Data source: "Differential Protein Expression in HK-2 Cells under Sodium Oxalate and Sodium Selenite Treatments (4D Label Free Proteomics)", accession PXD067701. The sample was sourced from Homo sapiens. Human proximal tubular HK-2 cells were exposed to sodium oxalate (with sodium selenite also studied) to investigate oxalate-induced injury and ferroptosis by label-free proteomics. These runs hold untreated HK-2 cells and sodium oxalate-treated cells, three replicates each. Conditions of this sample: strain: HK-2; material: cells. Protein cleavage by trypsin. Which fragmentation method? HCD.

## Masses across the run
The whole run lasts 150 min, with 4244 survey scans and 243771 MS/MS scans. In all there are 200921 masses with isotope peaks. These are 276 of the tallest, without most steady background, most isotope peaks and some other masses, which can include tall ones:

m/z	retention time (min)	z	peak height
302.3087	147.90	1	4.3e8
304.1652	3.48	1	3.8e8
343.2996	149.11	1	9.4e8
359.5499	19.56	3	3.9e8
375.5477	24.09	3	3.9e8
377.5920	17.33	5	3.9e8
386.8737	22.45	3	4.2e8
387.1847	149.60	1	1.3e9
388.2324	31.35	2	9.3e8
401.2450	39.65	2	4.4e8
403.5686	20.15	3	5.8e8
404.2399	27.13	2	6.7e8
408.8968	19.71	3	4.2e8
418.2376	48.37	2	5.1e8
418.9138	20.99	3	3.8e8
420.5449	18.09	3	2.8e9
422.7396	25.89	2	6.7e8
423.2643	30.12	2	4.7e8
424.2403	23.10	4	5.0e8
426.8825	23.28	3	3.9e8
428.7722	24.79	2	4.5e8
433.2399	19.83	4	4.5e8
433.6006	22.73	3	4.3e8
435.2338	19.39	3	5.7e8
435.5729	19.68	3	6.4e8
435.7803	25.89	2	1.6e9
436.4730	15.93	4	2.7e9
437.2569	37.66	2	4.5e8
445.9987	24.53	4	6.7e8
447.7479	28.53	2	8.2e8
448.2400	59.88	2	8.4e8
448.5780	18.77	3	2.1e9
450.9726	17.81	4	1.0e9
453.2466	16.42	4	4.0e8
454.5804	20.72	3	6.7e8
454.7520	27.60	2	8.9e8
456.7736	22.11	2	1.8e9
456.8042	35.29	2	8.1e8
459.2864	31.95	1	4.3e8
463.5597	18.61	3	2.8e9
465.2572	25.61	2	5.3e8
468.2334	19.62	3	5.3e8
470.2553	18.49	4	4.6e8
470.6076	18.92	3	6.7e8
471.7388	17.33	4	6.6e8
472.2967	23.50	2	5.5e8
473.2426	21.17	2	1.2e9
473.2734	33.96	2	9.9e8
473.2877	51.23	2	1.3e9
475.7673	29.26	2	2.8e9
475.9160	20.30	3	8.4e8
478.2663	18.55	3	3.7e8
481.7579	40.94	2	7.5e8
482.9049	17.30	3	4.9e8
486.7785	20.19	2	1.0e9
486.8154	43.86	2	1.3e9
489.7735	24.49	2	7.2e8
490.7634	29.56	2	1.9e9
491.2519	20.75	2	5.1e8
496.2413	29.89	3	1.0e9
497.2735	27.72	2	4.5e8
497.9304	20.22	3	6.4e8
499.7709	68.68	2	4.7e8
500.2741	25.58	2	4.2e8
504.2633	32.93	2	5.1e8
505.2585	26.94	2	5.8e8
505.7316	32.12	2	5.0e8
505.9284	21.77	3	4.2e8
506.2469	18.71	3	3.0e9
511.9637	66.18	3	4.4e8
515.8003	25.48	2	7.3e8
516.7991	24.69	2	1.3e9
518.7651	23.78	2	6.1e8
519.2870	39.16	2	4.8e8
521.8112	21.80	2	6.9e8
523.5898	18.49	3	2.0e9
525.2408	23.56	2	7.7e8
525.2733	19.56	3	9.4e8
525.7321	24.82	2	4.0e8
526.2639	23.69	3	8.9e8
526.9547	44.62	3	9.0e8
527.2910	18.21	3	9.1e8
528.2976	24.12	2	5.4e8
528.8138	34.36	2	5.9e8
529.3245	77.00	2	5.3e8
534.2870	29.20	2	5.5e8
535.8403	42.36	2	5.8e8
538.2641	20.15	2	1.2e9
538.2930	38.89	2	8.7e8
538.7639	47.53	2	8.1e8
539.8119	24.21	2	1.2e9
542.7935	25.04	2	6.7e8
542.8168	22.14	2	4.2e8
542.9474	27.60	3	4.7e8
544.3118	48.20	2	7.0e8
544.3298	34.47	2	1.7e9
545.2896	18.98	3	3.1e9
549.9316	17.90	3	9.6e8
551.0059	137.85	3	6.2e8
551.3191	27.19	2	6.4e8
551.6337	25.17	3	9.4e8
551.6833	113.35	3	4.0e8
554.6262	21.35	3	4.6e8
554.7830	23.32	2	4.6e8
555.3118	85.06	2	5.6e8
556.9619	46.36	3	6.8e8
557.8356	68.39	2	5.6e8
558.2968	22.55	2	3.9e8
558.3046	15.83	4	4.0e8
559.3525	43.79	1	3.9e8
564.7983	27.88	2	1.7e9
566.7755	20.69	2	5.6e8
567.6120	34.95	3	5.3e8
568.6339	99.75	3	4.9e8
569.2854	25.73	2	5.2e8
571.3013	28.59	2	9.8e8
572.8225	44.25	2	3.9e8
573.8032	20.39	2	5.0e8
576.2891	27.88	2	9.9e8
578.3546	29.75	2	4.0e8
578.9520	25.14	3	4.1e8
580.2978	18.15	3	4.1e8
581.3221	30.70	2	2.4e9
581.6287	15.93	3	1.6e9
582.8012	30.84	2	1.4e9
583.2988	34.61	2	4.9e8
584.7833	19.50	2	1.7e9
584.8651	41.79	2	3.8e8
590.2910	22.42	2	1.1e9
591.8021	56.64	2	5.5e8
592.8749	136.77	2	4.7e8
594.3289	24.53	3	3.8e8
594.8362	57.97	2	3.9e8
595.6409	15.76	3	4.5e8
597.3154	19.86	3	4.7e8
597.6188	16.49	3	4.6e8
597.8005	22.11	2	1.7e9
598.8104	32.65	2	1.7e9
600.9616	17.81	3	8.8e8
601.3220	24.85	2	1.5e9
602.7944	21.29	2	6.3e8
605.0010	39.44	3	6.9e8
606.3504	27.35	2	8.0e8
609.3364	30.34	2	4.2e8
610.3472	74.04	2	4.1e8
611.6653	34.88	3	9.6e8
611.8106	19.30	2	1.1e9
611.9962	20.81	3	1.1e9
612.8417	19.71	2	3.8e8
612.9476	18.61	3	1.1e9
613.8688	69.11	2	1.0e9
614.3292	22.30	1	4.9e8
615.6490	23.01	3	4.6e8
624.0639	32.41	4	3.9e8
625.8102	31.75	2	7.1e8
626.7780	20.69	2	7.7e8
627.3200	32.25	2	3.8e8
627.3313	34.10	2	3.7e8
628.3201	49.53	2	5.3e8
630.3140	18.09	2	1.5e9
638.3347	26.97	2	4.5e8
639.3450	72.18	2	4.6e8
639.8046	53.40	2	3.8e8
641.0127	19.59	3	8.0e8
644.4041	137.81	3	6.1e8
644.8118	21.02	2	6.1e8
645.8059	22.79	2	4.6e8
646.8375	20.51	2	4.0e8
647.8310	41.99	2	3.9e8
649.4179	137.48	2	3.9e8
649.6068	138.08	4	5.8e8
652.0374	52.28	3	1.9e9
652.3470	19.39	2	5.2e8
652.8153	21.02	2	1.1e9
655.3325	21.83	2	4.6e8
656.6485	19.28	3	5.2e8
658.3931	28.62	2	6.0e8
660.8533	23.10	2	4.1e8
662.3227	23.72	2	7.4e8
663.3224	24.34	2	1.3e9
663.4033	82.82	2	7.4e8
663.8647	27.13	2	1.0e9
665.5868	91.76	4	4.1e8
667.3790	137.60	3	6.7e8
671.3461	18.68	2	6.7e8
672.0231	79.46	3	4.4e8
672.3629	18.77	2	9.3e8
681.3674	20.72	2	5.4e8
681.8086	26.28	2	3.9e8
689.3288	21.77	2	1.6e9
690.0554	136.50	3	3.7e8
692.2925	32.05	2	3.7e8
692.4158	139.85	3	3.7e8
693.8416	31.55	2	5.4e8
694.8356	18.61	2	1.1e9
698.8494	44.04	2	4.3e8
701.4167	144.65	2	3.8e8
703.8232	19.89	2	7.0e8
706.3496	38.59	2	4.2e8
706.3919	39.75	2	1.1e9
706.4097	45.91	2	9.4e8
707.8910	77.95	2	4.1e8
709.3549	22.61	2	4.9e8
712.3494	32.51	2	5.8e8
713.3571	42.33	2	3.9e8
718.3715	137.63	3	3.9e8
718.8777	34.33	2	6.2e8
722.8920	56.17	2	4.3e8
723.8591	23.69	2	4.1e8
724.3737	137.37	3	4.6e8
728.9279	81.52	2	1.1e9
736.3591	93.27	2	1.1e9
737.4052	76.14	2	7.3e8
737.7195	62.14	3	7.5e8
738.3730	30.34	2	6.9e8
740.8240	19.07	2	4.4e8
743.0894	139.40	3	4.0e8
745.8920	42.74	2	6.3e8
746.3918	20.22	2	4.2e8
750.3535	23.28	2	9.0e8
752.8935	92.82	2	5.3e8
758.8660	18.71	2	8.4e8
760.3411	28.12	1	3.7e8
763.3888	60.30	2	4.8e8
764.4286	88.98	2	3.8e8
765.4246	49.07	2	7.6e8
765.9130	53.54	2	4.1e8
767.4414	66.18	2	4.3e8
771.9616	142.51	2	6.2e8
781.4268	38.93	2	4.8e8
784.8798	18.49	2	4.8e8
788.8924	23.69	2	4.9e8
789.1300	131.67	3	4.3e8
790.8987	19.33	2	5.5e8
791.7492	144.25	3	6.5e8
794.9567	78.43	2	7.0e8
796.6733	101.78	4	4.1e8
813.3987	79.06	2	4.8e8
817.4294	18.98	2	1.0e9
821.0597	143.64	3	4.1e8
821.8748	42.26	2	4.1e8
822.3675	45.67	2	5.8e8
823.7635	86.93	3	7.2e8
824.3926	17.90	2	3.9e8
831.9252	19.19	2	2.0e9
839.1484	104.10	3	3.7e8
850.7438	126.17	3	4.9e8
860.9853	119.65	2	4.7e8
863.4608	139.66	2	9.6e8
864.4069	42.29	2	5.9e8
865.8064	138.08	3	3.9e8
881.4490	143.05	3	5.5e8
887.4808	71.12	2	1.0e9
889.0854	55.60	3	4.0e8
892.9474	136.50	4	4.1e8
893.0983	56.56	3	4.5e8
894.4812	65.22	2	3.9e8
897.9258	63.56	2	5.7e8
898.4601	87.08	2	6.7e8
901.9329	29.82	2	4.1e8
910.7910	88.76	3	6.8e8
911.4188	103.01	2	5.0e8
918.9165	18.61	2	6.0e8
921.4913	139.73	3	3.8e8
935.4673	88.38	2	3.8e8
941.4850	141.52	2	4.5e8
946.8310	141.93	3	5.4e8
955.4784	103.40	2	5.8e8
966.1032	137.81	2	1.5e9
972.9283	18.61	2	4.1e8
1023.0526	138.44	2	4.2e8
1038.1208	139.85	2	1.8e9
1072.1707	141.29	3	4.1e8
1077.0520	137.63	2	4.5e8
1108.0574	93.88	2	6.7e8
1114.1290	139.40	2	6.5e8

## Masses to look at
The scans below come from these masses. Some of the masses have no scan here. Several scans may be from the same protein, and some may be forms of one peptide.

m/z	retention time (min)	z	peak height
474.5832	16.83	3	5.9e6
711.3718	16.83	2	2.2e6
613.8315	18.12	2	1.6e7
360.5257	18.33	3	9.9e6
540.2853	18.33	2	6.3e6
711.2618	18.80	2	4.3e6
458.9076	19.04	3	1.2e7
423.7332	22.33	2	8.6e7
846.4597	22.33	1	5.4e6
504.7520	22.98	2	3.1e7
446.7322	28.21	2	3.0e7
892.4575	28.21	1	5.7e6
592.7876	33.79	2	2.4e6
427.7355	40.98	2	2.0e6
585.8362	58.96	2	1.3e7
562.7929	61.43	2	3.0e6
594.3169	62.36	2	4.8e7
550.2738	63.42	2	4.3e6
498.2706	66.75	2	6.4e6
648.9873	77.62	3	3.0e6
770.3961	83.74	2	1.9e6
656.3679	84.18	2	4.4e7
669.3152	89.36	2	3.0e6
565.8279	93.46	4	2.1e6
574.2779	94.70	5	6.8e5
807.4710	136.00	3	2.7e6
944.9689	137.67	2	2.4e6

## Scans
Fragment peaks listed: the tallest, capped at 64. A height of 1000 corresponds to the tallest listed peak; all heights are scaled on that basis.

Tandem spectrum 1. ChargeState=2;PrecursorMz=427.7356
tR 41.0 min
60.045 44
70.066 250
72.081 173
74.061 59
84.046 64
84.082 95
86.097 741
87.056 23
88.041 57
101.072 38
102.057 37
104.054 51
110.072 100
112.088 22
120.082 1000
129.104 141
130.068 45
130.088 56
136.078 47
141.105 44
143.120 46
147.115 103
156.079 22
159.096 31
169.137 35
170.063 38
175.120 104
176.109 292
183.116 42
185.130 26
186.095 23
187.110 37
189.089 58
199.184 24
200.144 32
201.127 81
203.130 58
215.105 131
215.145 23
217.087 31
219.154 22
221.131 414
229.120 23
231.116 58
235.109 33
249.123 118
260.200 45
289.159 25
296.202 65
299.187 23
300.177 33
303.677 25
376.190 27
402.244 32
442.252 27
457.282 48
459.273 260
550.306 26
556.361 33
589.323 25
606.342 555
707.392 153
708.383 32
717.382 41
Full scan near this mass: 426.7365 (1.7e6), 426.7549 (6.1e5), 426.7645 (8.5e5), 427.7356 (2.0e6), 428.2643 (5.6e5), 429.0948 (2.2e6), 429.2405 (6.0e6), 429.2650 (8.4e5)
ID: FTFLGNR (prob. 95%)
From: Phospholipid-transporting ATPase IG (ATP11C, Q8NB49)
Peak annotations: 74.061 (imm. T); 86.097 (imm. L/I); 87.056 (imm. N); 112.088 (imm. R-NH3); 120.082 (imm. F); 175.120 (y_1); 221.131 (a_2); 231.116 (b_2-H2O); 249.123 (b_2); 289.159 (y_2); 303.677 (y_5++); 442.252 (y_4-NH3); 459.273 (y_4); 589.323 (y_5-NH3); 606.342 (y_5); 707.392 (y_6)

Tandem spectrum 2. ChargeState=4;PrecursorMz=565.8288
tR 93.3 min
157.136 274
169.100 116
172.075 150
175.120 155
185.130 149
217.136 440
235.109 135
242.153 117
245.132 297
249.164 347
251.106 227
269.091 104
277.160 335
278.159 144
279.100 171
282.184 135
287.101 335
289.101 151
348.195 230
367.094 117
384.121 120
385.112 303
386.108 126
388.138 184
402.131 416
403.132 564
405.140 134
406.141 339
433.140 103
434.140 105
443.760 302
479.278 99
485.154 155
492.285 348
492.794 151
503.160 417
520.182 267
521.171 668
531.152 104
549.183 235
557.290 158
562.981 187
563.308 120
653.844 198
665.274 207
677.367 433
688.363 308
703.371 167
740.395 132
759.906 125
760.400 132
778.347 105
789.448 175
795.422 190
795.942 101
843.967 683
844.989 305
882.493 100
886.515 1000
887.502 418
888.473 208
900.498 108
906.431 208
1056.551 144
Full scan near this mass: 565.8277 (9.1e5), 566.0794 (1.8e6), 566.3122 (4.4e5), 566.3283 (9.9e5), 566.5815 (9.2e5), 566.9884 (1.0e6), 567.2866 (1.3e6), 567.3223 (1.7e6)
ID: LAYLLPAIVHINHQPYLER (prob. 99%)
From: Probable ATP-dependent RNA helicase DDX17 (DDX17, Q92841)
Peak annotations: 157.136 (a_2); 175.120 (y_1); 185.130 (b_2); 348.195 (b_3); 562.981 (y_14+++); 653.844 (y_10++); 677.367 (y_5); 703.371 (y_11++); 759.906 (y_12++); 795.422 (y_13++); 843.967 (y_14++); 900.498 (y_15++); 1056.551 (y_8)

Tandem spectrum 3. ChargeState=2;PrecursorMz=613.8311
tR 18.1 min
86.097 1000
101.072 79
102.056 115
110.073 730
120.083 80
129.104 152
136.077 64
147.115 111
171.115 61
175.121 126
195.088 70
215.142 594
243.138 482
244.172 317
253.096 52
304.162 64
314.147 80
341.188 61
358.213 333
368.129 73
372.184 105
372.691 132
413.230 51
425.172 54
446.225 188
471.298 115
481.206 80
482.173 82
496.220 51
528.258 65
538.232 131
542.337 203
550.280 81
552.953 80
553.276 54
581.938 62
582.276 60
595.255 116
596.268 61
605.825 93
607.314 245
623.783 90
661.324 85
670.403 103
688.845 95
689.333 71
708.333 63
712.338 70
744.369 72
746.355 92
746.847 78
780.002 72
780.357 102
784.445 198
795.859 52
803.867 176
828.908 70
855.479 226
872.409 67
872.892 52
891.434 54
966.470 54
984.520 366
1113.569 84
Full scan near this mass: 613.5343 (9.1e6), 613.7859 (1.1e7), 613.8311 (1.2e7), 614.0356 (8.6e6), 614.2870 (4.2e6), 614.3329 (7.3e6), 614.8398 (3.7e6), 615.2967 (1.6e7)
ID: LEEANQAINPK (prob. 99%)
From: Probable ATP-dependent RNA helicase DDX17 (DDX17, Q92841)
Peak annotations: 86.097 (imm. L/I); 101.072 (imm. Q); 102.056 (imm. E); 129.104 (y_1-H2O); 147.115 (y_1); 215.142 (a_2); 243.138 (b_2); 244.172 (y_2); 314.147 (ANQ internal); 341.188 (y_3-NH3); 358.213 (y_3); 372.184 (b_3); 471.298 (y_4); 542.337 (y_5); 670.403 (y_6); 784.445 (y_7); 855.479 (y_8); 966.470 (b_9-NH3); 984.520 (y_9); 1113.569 (y_10)

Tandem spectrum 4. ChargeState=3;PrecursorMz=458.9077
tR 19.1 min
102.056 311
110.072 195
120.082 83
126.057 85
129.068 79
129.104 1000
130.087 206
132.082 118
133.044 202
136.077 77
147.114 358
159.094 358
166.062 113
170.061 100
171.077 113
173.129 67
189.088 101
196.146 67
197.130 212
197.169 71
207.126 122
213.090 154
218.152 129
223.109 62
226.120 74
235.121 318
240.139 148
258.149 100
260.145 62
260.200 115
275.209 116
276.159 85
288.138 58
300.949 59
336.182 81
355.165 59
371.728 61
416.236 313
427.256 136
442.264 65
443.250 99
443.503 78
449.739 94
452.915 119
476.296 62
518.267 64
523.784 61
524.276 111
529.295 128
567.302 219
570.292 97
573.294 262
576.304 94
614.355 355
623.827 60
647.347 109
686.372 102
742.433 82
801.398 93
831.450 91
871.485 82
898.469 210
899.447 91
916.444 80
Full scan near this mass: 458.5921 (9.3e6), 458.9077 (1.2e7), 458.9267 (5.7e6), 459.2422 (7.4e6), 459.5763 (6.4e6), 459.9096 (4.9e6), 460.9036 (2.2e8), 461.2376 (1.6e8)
ID: ESTWEKPQELK (prob. 99%)
From: Transcription elongation regulator 1 (TCERG1, O14776)
Peak annotations: 102.056 (a_1); 129.104 (y_1-H2O); 130.087 (y_1-NH3); 147.114 (y_1); 159.094 (imm. W); 189.088 (a_2); 260.200 (y_2); 355.165 (PQE internal); 371.728 (y_6++); 529.295 (y_8++); 614.355 (y_5); 742.433 (y_6); 871.485 (y_7)

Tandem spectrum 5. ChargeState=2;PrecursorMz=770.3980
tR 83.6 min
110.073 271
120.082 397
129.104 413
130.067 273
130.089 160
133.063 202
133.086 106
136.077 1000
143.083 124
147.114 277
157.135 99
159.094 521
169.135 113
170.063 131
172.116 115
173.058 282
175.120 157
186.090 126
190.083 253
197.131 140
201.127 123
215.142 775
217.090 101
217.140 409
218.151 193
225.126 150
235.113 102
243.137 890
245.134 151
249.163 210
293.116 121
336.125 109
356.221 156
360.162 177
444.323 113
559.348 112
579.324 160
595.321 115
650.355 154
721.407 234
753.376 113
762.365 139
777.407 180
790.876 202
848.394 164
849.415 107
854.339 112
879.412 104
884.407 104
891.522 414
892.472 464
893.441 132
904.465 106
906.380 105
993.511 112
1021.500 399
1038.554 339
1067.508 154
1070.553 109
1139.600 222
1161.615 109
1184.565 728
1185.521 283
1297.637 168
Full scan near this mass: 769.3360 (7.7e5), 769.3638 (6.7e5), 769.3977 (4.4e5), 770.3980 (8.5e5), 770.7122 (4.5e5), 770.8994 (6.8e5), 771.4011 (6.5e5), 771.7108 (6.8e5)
ID: ELIYEDSMDLIAK (prob. 99%)
From: Citrate synthase, mitochondrial (CS, O75390)
Peak annotations: 129.104 (y_1-H2O); 130.089 (y_1-NH3); 136.077 (imm. Y); 147.114 (y_1); 201.127 (y_2-NH3); 215.142 (a_2); 218.151 (y_2); 225.126 (b_2-H2O); 243.137 (b_2); 356.221 (b_3); 360.162 (MDL internal); 444.323 (y_4); 559.348 (y_5); 1021.500 (y_9); 1184.565 (y_10); 1297.637 (y_11)

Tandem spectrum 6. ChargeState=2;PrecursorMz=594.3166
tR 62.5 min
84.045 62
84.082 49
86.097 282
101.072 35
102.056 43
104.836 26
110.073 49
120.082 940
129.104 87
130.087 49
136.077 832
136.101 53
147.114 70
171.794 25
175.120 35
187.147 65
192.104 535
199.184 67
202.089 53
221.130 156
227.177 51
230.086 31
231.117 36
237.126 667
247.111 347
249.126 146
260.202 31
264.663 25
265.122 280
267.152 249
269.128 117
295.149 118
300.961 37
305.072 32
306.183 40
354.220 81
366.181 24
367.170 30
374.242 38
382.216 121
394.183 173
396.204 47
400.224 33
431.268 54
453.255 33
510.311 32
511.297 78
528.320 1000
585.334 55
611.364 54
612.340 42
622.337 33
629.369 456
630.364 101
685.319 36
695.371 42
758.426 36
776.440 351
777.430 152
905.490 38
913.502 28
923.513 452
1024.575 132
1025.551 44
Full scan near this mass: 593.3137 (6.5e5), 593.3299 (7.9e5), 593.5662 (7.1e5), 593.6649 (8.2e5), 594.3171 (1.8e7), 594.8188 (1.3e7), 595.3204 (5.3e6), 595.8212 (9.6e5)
ID: YTFFTPGNLK (prob. 99%)
From: Probable ATP-dependent RNA helicase DDX17 (DDX17, Q92841)
Peak annotations: 84.082 (imm. K-NH3); 86.097 (imm. L/I); 120.082 (imm. F); 129.104 (y_1-H2O); 130.087 (y_1-NH3); 136.077 (imm. Y); 147.114 (y_1); 221.130 (TF-CO internal); 231.117 (TF-H2O internal); 237.126 (a_2); 247.111 (b_2-H2O); 249.126 (TF internal); 260.202 (y_2); 264.663 (y_5++); 265.122 (b_2); 267.152 (FF-CO internal); 269.128 (PGN internal); 295.149 (FF internal); 306.183 (y_6-H2O++); 374.242 (y_3); 382.216 (PGNL internal); 394.183 (b_3-H2O); 431.268 (y_4); 453.255 (y_8-H2O++); 511.297 (y_5-NH3); 528.320 (y_5); 611.364 (y_6-H2O); 612.340 (y_6-NH3); 629.369 (y_6); 758.426 (y_7-H2O); 776.440 (y_7); 905.490 (y_8-H2O); 923.513 (y_8); 1024.575 (y_9)

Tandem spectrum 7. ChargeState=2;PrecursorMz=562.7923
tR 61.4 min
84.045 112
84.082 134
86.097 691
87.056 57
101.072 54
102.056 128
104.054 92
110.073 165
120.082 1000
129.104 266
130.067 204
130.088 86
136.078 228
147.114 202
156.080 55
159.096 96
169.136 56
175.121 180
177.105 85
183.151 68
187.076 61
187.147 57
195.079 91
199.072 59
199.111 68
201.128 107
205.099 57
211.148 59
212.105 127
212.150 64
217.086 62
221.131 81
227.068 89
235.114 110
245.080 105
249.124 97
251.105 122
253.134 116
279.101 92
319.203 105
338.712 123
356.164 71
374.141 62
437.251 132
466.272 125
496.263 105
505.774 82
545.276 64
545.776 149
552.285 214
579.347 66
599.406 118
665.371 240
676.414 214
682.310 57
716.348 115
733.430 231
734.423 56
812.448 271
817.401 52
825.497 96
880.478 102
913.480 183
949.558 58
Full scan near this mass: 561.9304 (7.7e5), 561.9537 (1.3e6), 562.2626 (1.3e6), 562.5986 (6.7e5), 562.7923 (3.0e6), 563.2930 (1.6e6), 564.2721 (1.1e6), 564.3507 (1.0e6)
ID: EDFGPLFTAK (prob. 99%)
From: Plasma alpha-L-fucosidase (FUCA2, Q9BTY2)
Peak annotations: 84.045 (imm. E-H2O); 84.082 (imm. K-NH3); 86.097 (imm. L/I); 102.056 (a_1); 120.082 (imm. F); 129.104 (y_1-H2O); 130.088 (y_1-NH3); 147.114 (y_1); 201.128 (y_2-NH3); 217.086 (a_2); 227.068 (b_2-H2O); 245.080 (b_2); 319.203 (y_3); 338.712 (y_6++); 374.141 (b_3-H2O); 466.272 (y_4); 579.347 (y_5); 676.414 (y_6); 733.430 (y_7); 880.478 (y_8)

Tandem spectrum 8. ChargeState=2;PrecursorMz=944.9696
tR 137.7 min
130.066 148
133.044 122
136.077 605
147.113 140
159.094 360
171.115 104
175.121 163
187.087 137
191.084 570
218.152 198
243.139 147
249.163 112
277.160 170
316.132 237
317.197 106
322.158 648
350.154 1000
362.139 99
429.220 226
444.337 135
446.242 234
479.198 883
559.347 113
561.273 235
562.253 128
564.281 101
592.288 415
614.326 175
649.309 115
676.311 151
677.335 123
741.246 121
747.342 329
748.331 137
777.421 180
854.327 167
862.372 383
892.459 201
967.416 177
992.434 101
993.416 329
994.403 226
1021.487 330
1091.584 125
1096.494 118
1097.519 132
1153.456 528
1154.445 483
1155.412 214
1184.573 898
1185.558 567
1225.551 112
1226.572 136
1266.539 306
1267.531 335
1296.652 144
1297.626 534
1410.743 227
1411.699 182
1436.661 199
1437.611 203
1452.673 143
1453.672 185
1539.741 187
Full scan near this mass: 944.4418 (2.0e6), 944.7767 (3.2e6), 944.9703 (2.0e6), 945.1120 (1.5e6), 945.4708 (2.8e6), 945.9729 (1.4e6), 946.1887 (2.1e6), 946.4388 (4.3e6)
Compared with scan 5, this peptide measures about 349.14 Da heavier. Shared peaks include that scan's y_1, y_2, y_5, y_9, y_10 and y_11. Moved by the same mass: scan 5's b_2 to 592.288 (b_4 here).
ID: YWELIYEDSMDLIAK (prob. 99%)
From: Citrate synthase, mitochondrial (CS, O75390)
Peak annotations: 136.077 (imm. Y); 147.113 (y_1); 159.094 (imm. W); 218.152 (y_2); 316.132 (WE internal); 322.158 (a_2); 350.154 (b_2); 429.220 (WEL internal); 479.198 (b_3); 559.347 (y_5); 592.288 (b_4); 649.309 (y_11++); 777.421 (y_7); 892.459 (y_8); 1021.487 (y_9); 1184.573 (y_10); 1297.626 (y_11); 1410.743 (y_12); 1539.741 (y_13)

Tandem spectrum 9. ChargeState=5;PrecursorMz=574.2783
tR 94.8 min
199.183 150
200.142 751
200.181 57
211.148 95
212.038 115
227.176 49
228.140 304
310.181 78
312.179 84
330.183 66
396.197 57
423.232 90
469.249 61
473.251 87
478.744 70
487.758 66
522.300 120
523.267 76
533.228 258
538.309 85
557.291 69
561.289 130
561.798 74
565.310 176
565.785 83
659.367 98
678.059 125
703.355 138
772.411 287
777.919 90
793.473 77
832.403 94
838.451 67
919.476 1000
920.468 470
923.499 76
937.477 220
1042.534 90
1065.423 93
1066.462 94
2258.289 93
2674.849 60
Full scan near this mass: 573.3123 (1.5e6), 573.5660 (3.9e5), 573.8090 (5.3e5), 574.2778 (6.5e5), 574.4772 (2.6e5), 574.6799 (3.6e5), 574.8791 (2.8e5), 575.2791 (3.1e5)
ID: DPTDHYHAQPLEDNLFEWHFTVR (prob. 60%)
From: Ubiquitin-conjugating enzyme E2 J1 (UBE2J1, Q9Y385), if the peptide is right
Peak annotations: 330.183 (y_5++); 423.232 (y_6++); 478.744 (y_7-H2O++); 487.758 (y_7++); 522.300 (y_4); 533.228 (b_9++); 561.289 (y_8++); 659.367 (y_5); 1065.423 (b_9)

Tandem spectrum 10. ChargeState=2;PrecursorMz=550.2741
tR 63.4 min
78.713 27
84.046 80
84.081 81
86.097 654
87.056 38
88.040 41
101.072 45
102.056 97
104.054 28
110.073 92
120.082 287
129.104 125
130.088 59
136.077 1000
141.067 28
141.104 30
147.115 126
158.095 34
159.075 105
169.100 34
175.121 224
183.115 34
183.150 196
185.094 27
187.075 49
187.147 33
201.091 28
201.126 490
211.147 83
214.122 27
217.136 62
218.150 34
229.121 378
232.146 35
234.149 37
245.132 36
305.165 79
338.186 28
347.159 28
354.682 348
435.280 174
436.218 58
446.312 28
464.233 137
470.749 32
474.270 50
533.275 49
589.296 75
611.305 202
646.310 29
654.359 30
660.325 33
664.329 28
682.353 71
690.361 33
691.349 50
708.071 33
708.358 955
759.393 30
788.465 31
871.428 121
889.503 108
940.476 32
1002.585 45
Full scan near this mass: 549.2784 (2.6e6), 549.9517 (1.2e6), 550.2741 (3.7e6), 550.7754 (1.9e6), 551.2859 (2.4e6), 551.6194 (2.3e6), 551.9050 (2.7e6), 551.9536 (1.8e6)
ID: DLYPFGTMR (prob. 99%)
From: Probable ATP-dependent RNA helicase DDX17 (DDX17, Q92841)
Peak annotations: 86.097 (imm. L/I); 88.040 (a_1); 104.054 (imm. M); 120.082 (imm. F); 136.077 (imm. Y); 158.095 (y_1-NH3); 175.121 (y_1); 201.126 (a_2); 217.136 (PF-CO internal); 229.121 (b_2); 245.132 (PF internal); 354.682 (y_6++); 436.218 (y_7++); 464.233 (y_4); 611.305 (y_5); 708.358 (y_6); 871.428 (y_7)

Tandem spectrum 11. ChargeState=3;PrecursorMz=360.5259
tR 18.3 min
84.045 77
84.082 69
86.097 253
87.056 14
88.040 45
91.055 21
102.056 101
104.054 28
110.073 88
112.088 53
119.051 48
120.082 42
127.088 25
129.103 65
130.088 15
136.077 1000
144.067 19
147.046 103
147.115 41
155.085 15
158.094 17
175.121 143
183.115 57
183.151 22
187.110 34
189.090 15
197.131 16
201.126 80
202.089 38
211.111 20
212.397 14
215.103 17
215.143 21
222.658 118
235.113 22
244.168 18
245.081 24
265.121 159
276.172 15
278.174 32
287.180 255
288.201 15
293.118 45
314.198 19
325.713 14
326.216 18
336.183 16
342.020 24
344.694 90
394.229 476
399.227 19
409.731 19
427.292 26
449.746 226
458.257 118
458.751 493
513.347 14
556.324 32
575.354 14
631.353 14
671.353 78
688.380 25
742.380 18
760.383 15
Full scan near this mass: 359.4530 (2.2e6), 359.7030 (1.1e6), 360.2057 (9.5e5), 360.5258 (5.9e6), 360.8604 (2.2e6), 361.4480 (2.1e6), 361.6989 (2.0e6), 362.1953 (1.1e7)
ID: YEVDELRR (prob. 99%)
From: Probable ATP-dependent RNA helicase DDX17 (DDX17, Q92841)
Peak annotations: 84.045 (imm. E-H2O); 86.097 (imm. L/I); 88.040 (imm. D); 102.056 (imm. E); 112.088 (imm. R-NH3); 136.077 (imm. Y); 158.094 (y_1-NH3); 175.121 (y_1); 187.110 (VD-CO internal); 215.103 (VD internal); 222.658 (y_3++); 245.081 (DE internal); 265.121 (a_2); 278.174 (y_4-H2O++); 287.180 (y_4++); 293.118 (b_2); 314.198 (y_2-NH3); 336.183 (y_5-NH3++); 344.694 (y_5++); 394.229 (y_6++); 449.746 (y_7-H2O++); 458.751 (y_7++); 556.324 (y_4-NH3); 671.353 (y_5-NH3); 688.380 (y_5)

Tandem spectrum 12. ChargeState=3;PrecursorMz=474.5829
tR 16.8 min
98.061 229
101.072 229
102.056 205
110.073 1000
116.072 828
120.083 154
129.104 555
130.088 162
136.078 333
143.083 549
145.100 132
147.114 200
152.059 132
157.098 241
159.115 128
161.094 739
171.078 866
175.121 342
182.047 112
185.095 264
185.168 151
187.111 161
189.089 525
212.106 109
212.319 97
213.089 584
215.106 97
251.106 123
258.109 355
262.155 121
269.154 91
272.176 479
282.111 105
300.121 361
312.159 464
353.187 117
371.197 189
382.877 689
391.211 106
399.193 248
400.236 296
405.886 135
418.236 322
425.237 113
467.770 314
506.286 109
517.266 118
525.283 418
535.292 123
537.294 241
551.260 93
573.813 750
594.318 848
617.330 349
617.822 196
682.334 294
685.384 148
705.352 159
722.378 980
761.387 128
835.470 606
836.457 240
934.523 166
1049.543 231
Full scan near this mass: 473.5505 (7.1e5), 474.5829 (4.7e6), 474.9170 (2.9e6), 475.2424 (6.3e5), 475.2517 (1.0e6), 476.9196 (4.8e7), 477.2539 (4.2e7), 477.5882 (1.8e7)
ID: STSPDVIQGHQPR (prob. 99%)
From: Ubiquitin-conjugating enzyme E2 J1 (UBE2J1, Q9Y385)
Peak annotations: 101.072 (imm. Q); 110.073 (imm. H); 157.098 (SP-CO internal); 161.094 (a_2); 171.078 (b_2-H2O); 175.121 (y_1); 185.095 (SP internal); 187.111 (DV-CO internal); 189.089 (b_2); 213.089 (PD internal); 215.106 (DV internal); 258.109 (b_3-H2O); 269.154 (y_4++); 272.176 (y_2); 282.111 (SPD-H2O internal); 300.121 (SPD internal); 312.159 (PDV internal); 382.877 (y_10+++); 399.193 (SPDV internal); 400.236 (y_3); 418.236 (y_7++); 467.770 (y_8++); 525.283 (y_9++); 537.294 (y_4); 573.813 (y_10++); 594.318 (y_5); 617.330 (y_11++); 705.352 (y_6-NH3); 722.378 (y_6); 835.470 (y_7); 934.523 (y_8)

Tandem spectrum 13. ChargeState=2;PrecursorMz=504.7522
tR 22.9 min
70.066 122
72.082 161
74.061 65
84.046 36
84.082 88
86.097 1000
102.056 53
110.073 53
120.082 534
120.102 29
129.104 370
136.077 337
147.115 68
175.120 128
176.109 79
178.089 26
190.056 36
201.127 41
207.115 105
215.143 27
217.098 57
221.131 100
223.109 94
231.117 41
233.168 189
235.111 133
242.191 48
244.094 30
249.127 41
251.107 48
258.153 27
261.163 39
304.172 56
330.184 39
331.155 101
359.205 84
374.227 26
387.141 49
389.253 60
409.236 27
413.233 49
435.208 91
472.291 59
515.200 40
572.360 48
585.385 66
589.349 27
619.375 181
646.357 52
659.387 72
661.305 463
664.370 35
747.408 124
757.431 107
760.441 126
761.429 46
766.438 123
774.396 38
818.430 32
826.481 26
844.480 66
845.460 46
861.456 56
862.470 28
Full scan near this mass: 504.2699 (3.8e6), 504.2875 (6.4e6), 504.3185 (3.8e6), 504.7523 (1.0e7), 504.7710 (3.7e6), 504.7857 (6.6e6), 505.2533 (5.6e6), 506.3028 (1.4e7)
ID: FSIPEC[+57.0215]QK (prob. 90%)
From: Citrate synthase, mitochondrial (CS, O75390)
Peak annotations: 70.066 (imm. P); 84.046 (imm. E-H2O); 84.082 (imm. K-NH3); 86.097 (imm. L/I); 102.056 (imm. E); 120.082 (imm. F); 129.104 (y_1-H2O); 147.115 (y_1); 201.127 (SI internal); 207.115 (a_2); 217.098 (b_2-H2O); 235.111 (b_2); 330.184 (b_3-H2O); 331.155 (y_5++); 387.141 (PEC[+57.0215] internal); 435.208 (y_3); 515.200 (PEC[+57.0215]Q internal); 661.305 (y_5); 774.396 (y_6)

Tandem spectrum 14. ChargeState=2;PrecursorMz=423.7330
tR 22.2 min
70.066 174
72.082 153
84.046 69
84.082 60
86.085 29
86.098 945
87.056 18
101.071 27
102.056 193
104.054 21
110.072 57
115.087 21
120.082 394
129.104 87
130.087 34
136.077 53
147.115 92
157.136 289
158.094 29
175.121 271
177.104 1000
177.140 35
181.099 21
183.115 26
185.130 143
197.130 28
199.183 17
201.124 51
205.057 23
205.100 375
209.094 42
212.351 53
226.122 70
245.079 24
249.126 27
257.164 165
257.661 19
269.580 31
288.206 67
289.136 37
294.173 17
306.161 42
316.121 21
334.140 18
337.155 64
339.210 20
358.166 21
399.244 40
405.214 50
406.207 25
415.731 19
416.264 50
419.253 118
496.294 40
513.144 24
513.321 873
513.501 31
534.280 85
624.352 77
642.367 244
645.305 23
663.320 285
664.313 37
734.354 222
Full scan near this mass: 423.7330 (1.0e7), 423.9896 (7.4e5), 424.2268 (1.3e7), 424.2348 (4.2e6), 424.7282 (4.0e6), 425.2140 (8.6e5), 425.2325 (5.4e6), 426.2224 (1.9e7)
ID: GFEPQIR (prob. 98%)
From: Probable ATP-dependent RNA helicase DDX17 (DDX17, Q92841) (or a close relative)
Peak annotations: 70.066 (imm. P); 84.046 (imm. E-H2O); 86.098 (imm. L/I); 101.071 (imm. Q); 102.056 (imm. E); 120.082 (imm. F); 158.094 (y_1-NH3); 175.121 (y_1); 177.104 (a_2); 205.100 (b_2); 226.122 (PQ internal); 257.164 (y_4++); 288.206 (y_2); 334.140 (b_3); 399.244 (y_3-NH3); 416.264 (y_3); 496.294 (y_4-NH3); 513.321 (y_4); 624.352 (y_5-H2O); 642.367 (y_5)

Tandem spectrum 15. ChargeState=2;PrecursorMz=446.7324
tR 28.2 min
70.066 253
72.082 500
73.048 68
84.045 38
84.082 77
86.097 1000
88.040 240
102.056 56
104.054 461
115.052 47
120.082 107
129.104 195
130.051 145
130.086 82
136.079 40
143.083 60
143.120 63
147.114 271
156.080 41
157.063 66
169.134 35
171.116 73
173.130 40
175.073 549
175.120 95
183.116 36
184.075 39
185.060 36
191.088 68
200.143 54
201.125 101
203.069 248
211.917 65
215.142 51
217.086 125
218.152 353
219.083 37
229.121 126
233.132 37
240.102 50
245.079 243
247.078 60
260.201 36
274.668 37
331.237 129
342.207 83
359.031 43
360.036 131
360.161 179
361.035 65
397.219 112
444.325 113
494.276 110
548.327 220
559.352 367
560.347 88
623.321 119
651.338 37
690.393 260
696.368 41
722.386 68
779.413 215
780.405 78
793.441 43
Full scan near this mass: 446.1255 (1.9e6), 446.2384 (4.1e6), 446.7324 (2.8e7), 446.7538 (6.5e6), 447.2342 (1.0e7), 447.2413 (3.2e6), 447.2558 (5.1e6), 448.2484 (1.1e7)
Compared with scan 5, this peptide measures about 647.33 Da lighter. The peaks in common include scan 5's y_1, y_2, y_4 and y_5.
ID: DSMDLIAK (prob. 99%)
From: Citrate synthase, mitochondrial (CS, O75390)
Peak annotations: 84.082 (imm. K-NH3); 86.097 (imm. L/I); 88.040 (a_1); 104.054 (imm. M); 129.104 (y_1-H2O); 130.086 (y_1-NH3); 147.114 (y_1); 175.073 (a_2); 185.060 (b_2-H2O); 191.088 (SM-CO internal); 200.143 (y_2-H2O); 201.125 (y_2-NH3); 203.069 (b_2); 218.152 (y_2); 219.083 (SM internal); 229.121 (DL internal); 247.078 (MD internal); 331.237 (y_3); 342.207 (DLI internal); 360.161 (MDL internal); 444.325 (y_4); 559.352 (y_5); 690.393 (y_6)

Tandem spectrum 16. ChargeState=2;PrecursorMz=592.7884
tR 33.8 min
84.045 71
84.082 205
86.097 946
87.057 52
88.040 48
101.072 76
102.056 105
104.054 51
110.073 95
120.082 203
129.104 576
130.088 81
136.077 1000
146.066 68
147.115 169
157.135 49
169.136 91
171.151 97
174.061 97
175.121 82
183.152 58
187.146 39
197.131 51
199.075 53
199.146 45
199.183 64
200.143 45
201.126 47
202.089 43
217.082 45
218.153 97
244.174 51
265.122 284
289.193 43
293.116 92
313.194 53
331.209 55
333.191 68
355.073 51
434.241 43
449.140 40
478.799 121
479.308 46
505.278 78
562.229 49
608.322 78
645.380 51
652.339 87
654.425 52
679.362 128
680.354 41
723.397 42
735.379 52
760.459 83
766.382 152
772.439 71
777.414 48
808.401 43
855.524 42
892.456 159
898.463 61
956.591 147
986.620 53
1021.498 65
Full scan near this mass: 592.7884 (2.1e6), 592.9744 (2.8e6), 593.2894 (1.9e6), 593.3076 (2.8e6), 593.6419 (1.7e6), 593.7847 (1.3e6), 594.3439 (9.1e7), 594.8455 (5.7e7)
Relative to scan 5, this peptide measures about 355.22 Da lighter. Shared peaks include scan 5's y_1, y_2 and y_9.
ID: YEDSMDLIAK (prob. 85%)
From: Citrate synthase, mitochondrial (CS, O75390)
Peak annotations: 84.045 (imm. E-H2O); 84.082 (imm. K-NH3); 86.097 (imm. L/I); 88.040 (imm. D); 102.056 (imm. E); 104.054 (imm. M); 129.104 (y_1-H2O); 130.088 (y_1-NH3); 136.077 (imm. Y); 147.115 (y_1); 200.143 (y_2-H2O); 201.126 (y_2-NH3); 218.153 (y_2); 265.122 (a_2); 293.116 (b_2); 449.140 (DSMD internal); 892.456 (y_8); 1021.498 (y_9)

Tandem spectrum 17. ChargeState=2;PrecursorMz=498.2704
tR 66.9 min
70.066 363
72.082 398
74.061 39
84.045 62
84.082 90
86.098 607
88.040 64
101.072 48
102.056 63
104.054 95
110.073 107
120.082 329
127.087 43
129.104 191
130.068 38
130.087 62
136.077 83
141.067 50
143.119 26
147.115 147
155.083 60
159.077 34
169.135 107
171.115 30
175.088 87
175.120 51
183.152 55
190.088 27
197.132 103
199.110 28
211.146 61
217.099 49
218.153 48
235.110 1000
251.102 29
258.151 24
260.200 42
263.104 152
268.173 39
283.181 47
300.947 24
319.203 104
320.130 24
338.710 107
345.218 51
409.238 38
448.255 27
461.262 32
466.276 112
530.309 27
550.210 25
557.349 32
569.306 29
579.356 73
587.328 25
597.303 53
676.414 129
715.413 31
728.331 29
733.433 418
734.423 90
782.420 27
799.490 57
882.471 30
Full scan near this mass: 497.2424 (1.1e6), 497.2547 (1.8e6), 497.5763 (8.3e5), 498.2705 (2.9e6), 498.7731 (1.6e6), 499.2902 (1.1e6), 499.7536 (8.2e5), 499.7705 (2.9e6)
Relative to scan 7, this peptide measures about 129.04 Da lighter. The peaks in common include scan 7's y_1, y_3, y_4, y_5, y_6, y_6++ and y_7.
ID: DFGPLFTAK (prob. 99%)
From: Plasma alpha-L-fucosidase (FUCA2, Q9BTY2)
Peak annotations: 70.066 (imm. P); 74.061 (imm. T); 84.082 (imm. K-NH3); 86.098 (imm. L/I); 88.040 (a_1); 120.082 (imm. F); 127.087 (GP-CO internal); 129.104 (y_1-H2O); 130.087 (y_1-NH3); 147.115 (y_1); 155.083 (GP internal); 183.152 (PL-CO internal); 211.146 (PL internal); 218.153 (y_2); 235.110 (a_2); 263.104 (b_2); 319.203 (y_3); 320.130 (b_3); 338.710 (y_6++); 448.255 (y_4-H2O); 466.276 (y_4); 579.356 (y_5); 676.414 (y_6); 733.433 (y_7)

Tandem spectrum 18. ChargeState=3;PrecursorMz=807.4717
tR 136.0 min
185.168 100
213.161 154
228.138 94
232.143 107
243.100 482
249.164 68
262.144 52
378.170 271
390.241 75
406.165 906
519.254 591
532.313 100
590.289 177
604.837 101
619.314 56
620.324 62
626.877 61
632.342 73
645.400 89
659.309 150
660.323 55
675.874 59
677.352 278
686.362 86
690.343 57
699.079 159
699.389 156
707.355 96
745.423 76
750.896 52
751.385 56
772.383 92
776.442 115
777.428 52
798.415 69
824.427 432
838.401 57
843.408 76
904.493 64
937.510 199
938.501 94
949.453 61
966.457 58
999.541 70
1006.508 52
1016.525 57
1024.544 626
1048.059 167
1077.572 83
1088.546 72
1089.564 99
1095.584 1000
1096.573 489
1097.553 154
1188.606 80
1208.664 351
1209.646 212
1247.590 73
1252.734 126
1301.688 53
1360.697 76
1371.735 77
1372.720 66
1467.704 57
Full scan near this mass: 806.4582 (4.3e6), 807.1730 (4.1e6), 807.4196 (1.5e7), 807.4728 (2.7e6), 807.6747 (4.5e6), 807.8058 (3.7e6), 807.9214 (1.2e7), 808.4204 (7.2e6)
ID: IVLPPEYPMKPPSIILLTAN[+0.9840]GR (prob. 80%)
From: Ubiquitin-conjugating enzyme E2 J1 (UBE2J1, Q9Y385), if the peptide is right
Peak annotations: 185.168 (a_2); 213.161 (b_2); 232.143 (y_2); 519.254 (y_5); 626.877 (y_12++); 632.342 (y_6); 745.423 (y_7); 999.541 (y_18++); 1048.059 (y_19++); 1252.734 (y_12)

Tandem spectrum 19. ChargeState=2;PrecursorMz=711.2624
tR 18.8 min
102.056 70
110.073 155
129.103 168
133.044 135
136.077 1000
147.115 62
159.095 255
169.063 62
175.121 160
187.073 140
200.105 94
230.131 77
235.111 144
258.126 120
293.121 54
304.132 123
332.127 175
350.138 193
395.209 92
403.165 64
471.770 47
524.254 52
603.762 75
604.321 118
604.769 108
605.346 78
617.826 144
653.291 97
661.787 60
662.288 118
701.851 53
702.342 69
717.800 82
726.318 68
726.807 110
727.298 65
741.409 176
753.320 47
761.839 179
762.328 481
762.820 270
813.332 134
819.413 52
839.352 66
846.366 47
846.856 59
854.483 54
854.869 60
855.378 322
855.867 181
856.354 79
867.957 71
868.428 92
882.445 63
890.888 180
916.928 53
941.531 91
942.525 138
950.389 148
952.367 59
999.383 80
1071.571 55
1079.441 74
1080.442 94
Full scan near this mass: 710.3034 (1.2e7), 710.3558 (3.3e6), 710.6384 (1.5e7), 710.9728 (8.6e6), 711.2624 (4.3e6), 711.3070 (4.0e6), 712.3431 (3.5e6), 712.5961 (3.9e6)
ID: DFC[+57.0215]C[+57.0215]EGC[+57.0215]GSAMK (prob. 60%)
From: Ubiquitin-conjugating enzyme E2 J1 (UBE2J1, Q9Y385), if the peptide is right
Peak annotations: 102.056 (imm. E); 129.103 (y_1-H2O); 133.044 (imm. C(cam)); 147.115 (y_1); 235.111 (a_2); 839.352 (y_8); 999.383 (y_9)

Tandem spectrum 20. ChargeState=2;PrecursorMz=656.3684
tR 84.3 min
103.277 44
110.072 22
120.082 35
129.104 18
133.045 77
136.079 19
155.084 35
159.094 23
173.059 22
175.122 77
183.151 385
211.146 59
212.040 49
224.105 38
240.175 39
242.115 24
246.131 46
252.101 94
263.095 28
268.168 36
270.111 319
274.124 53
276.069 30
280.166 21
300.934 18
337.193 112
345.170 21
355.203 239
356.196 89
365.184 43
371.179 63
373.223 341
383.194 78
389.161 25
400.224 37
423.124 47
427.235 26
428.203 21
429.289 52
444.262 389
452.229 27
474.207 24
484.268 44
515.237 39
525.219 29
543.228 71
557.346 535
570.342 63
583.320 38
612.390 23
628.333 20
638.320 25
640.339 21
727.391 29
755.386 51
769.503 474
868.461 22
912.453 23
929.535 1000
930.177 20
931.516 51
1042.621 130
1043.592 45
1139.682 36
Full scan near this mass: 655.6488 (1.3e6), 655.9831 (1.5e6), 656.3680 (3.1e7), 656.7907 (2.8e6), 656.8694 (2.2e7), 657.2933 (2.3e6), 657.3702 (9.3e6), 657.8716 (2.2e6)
ID: DGPIC[+57.0215]LVLAPTR (prob. 99%)
From: Probable ATP-dependent RNA helicase DDX17 (DDX17, Q92841) (or a close relative)
Peak annotations: 133.045 (imm. C(cam)); 155.084 (GP internal); 173.059 (b_2); 175.122 (y_1); 183.151 (PI-CO internal); 211.146 (PI internal); 242.115 (a_3); 246.131 (IC[+57.0215]-CO internal); 252.101 (b_3-H2O); 268.168 (GPI internal); 270.111 (b_3); 274.124 (IC[+57.0215] internal); 355.203 (a_4); 356.196 (y_3-NH3); 365.184 (b_4-H2O); 371.179 (PIC[+57.0215] internal); 373.223 (y_3); 383.194 (b_4); 427.235 (y_4-NH3); 428.203 (GPIC[+57.0215] internal); 444.262 (y_4); 515.237 (a_5); 525.219 (b_5-H2O); 543.228 (b_5); 557.346 (y_5); 570.342 (y_10++); 727.391 (a_7); 755.386 (b_7); 769.503 (y_7); 868.461 (b_8); 929.535 (y_8); 1042.621 (y_9); 1139.682 (y_10)

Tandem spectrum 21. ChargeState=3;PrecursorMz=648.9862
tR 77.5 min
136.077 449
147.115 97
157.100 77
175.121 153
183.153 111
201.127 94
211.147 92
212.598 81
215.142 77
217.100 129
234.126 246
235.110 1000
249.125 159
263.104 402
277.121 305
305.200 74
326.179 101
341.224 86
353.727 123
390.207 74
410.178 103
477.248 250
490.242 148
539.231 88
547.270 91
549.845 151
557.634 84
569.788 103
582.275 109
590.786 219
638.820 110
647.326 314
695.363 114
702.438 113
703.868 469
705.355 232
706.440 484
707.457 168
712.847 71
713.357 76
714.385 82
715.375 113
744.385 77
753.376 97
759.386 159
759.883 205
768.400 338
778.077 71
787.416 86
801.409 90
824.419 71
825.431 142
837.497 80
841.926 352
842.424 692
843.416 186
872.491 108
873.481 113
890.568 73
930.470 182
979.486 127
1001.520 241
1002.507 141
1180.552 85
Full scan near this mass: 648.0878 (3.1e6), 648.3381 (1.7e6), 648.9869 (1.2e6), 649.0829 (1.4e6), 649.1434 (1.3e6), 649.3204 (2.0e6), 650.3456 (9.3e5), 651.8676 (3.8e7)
ID: DFFELLSNHHLDSQSR (prob. 99%)
From: Transcription elongation regulator 1 (TCERG1, O14776)
Peak annotations: 175.121 (y_1); 201.127 (LS internal); 235.110 (a_2); 249.125 (FE-CO internal); 263.104 (b_2); 277.121 (FE internal); 390.207 (y_3); 410.178 (b_3); 477.248 (y_4); 490.242 (y_8++); 547.270 (y_9++); 582.275 (y_10-NH3++); 590.786 (y_10++); 638.820 (y_11-NH3++); 647.326 (y_11++); 695.363 (y_12-NH3++); 703.868 (y_12++); 705.355 (y_6); 759.386 (y_13-H2O++); 759.883 (y_13-NH3++); 768.400 (y_13++); 824.419 (y_7-H2O); 841.926 (y_14++); 842.424 (y_7); 979.486 (y_8); 1180.552 (y_10)

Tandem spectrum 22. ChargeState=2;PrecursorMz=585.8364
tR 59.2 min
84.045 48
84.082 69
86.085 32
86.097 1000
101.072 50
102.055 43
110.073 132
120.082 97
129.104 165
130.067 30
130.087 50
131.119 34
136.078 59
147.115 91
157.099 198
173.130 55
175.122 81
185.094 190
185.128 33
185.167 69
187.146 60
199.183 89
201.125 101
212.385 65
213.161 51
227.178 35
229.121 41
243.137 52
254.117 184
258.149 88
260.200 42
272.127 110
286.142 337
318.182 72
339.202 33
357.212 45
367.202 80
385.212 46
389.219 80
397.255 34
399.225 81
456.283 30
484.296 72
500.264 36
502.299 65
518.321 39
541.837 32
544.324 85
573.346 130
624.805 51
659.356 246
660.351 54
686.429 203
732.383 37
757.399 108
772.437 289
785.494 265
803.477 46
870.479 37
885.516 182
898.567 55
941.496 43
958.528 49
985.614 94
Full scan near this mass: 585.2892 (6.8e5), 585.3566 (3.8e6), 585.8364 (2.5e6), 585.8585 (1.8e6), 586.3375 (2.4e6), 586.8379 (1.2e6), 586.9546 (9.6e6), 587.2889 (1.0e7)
ID: DGLLIDQIQR (prob. 99%)
From: Small ribosomal subunit protein mS22 (MRPS22, P82650)
Peak annotations: 84.045 (imm. Q-NH3); 86.097 (imm. L/I); 101.072 (imm. Q); 175.122 (y_1); 258.149 (a_3); 286.142 (b_3); 399.225 (b_4); 544.324 (y_4); 659.356 (y_5); 772.437 (y_6); 885.516 (y_7)

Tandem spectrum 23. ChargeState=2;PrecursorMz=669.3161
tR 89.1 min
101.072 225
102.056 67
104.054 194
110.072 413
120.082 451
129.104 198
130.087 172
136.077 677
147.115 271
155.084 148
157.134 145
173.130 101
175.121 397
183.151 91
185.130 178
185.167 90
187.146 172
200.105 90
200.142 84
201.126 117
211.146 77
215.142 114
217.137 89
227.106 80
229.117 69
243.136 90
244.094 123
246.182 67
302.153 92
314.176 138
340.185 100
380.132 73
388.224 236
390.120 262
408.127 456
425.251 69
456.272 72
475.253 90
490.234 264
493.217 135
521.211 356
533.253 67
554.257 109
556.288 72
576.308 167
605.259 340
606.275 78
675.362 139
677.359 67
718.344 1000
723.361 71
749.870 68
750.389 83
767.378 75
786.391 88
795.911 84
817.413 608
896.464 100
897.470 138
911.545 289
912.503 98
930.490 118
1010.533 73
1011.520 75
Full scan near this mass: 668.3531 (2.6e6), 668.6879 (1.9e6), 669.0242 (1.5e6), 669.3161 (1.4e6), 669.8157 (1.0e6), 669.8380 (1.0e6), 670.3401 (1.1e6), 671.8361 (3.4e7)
ID: C[+39.9949]TYLVLDEADR (prob. 70%)
From: Probable ATP-dependent RNA helicase DDX17 (DDX17, Q92841), if the peptide is right
Peak annotations: 102.056 (imm. E); 136.077 (imm. Y); 175.121 (y_1); 380.132 (a_3); 390.120 (b_3-H2O); 408.127 (b_3); 490.234 (y_4); 493.217 (a_4); 521.211 (b_4); 605.259 (y_5); 718.344 (y_6); 817.413 (y_7); 930.490 (y_8)

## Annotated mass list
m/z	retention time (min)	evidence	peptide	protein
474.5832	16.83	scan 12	STSPDVIQGHQPR	UBE2J1
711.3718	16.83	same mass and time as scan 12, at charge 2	STSPDVIQGHQPR	UBE2J1
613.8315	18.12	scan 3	LEEANQAINPK	DDX17
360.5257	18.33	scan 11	YEVDELRR	DDX17
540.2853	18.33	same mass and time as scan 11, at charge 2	YEVDELRR	DDX17
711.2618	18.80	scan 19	DFC[+57.0215]C[+57.0215]EGC[+57.0215]GSAMK (uncertain)	UBE2J1, if the peptide is right
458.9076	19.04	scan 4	ESTWEKPQELK	TCERG1
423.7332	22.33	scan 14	GFEPQIR	DDX17 (or a close relative)
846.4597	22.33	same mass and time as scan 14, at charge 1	GFEPQIR	DDX17 (or a close relative)
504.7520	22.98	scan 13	FSIPEC[+57.0215]QK	CS
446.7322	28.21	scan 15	DSMDLIAK	CS
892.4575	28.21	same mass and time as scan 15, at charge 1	DSMDLIAK	CS
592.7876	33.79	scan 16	YEDSMDLIAK	CS
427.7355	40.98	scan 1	FTFLGNR	ATP11C
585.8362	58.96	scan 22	DGLLIDQIQR	MRPS22
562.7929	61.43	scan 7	EDFGPLFTAK	FUCA2
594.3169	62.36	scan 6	YTFFTPGNLK	DDX17
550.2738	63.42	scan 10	DLYPFGTMR	DDX17
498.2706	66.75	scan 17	DFGPLFTAK	FUCA2
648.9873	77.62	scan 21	DFFELLSNHHLDSQSR	TCERG1
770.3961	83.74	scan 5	ELIYEDSMDLIAK	CS
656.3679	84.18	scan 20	DGPIC[+57.0215]LVLAPTR	DDX17 (or a close relative)
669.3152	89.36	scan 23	C[+39.9949]TYLVLDEADR (uncertain)	DDX17, if the peptide is right
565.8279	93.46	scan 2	LAYLLPAIVHINHQPYLER	DDX17
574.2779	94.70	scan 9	DPTDHYHAQPLEDNLFEWHFTVR (uncertain)	UBE2J1, if the peptide is right
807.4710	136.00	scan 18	IVLPPEYPMKPPSIILLTAN[+0.9840]GR (uncertain)	UBE2J1, if the peptide is right
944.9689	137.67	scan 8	YWELIYEDSMDLIAK	CS

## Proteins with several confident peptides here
- Scans 2, 3, 6, 10, 11, 14 and 20: 7 peptides of Probable ATP-dependent RNA helicase DDX17 (DDX17, Q92841). These scans cover residues 73-81, 147-154, 223-241, 243-254, 334-340, 519-528 and 537-547 of its 729 residues. 2 of the peptides could also come from a close relative. Scan 23 may belong here too.
- Scans 4 and 21: 2 peptides of Transcription elongation regulator 1 (TCERG1, O14776). These scans cover residues 454-464 and 798-813 of its 1098 residues.
- Scans 5, 8, 13, 15 and 16: 5 peptides of Citrate synthase, mitochondrial (CS, O75390). These scans cover residues 96-103 and 194-208 of its 466 residues.
- Scans 7 and 17: 2 peptides of Plasma alpha-L-fucosidase (FUCA2, Q9BTY2). These scans cover residues 101-110 of its 467 residues.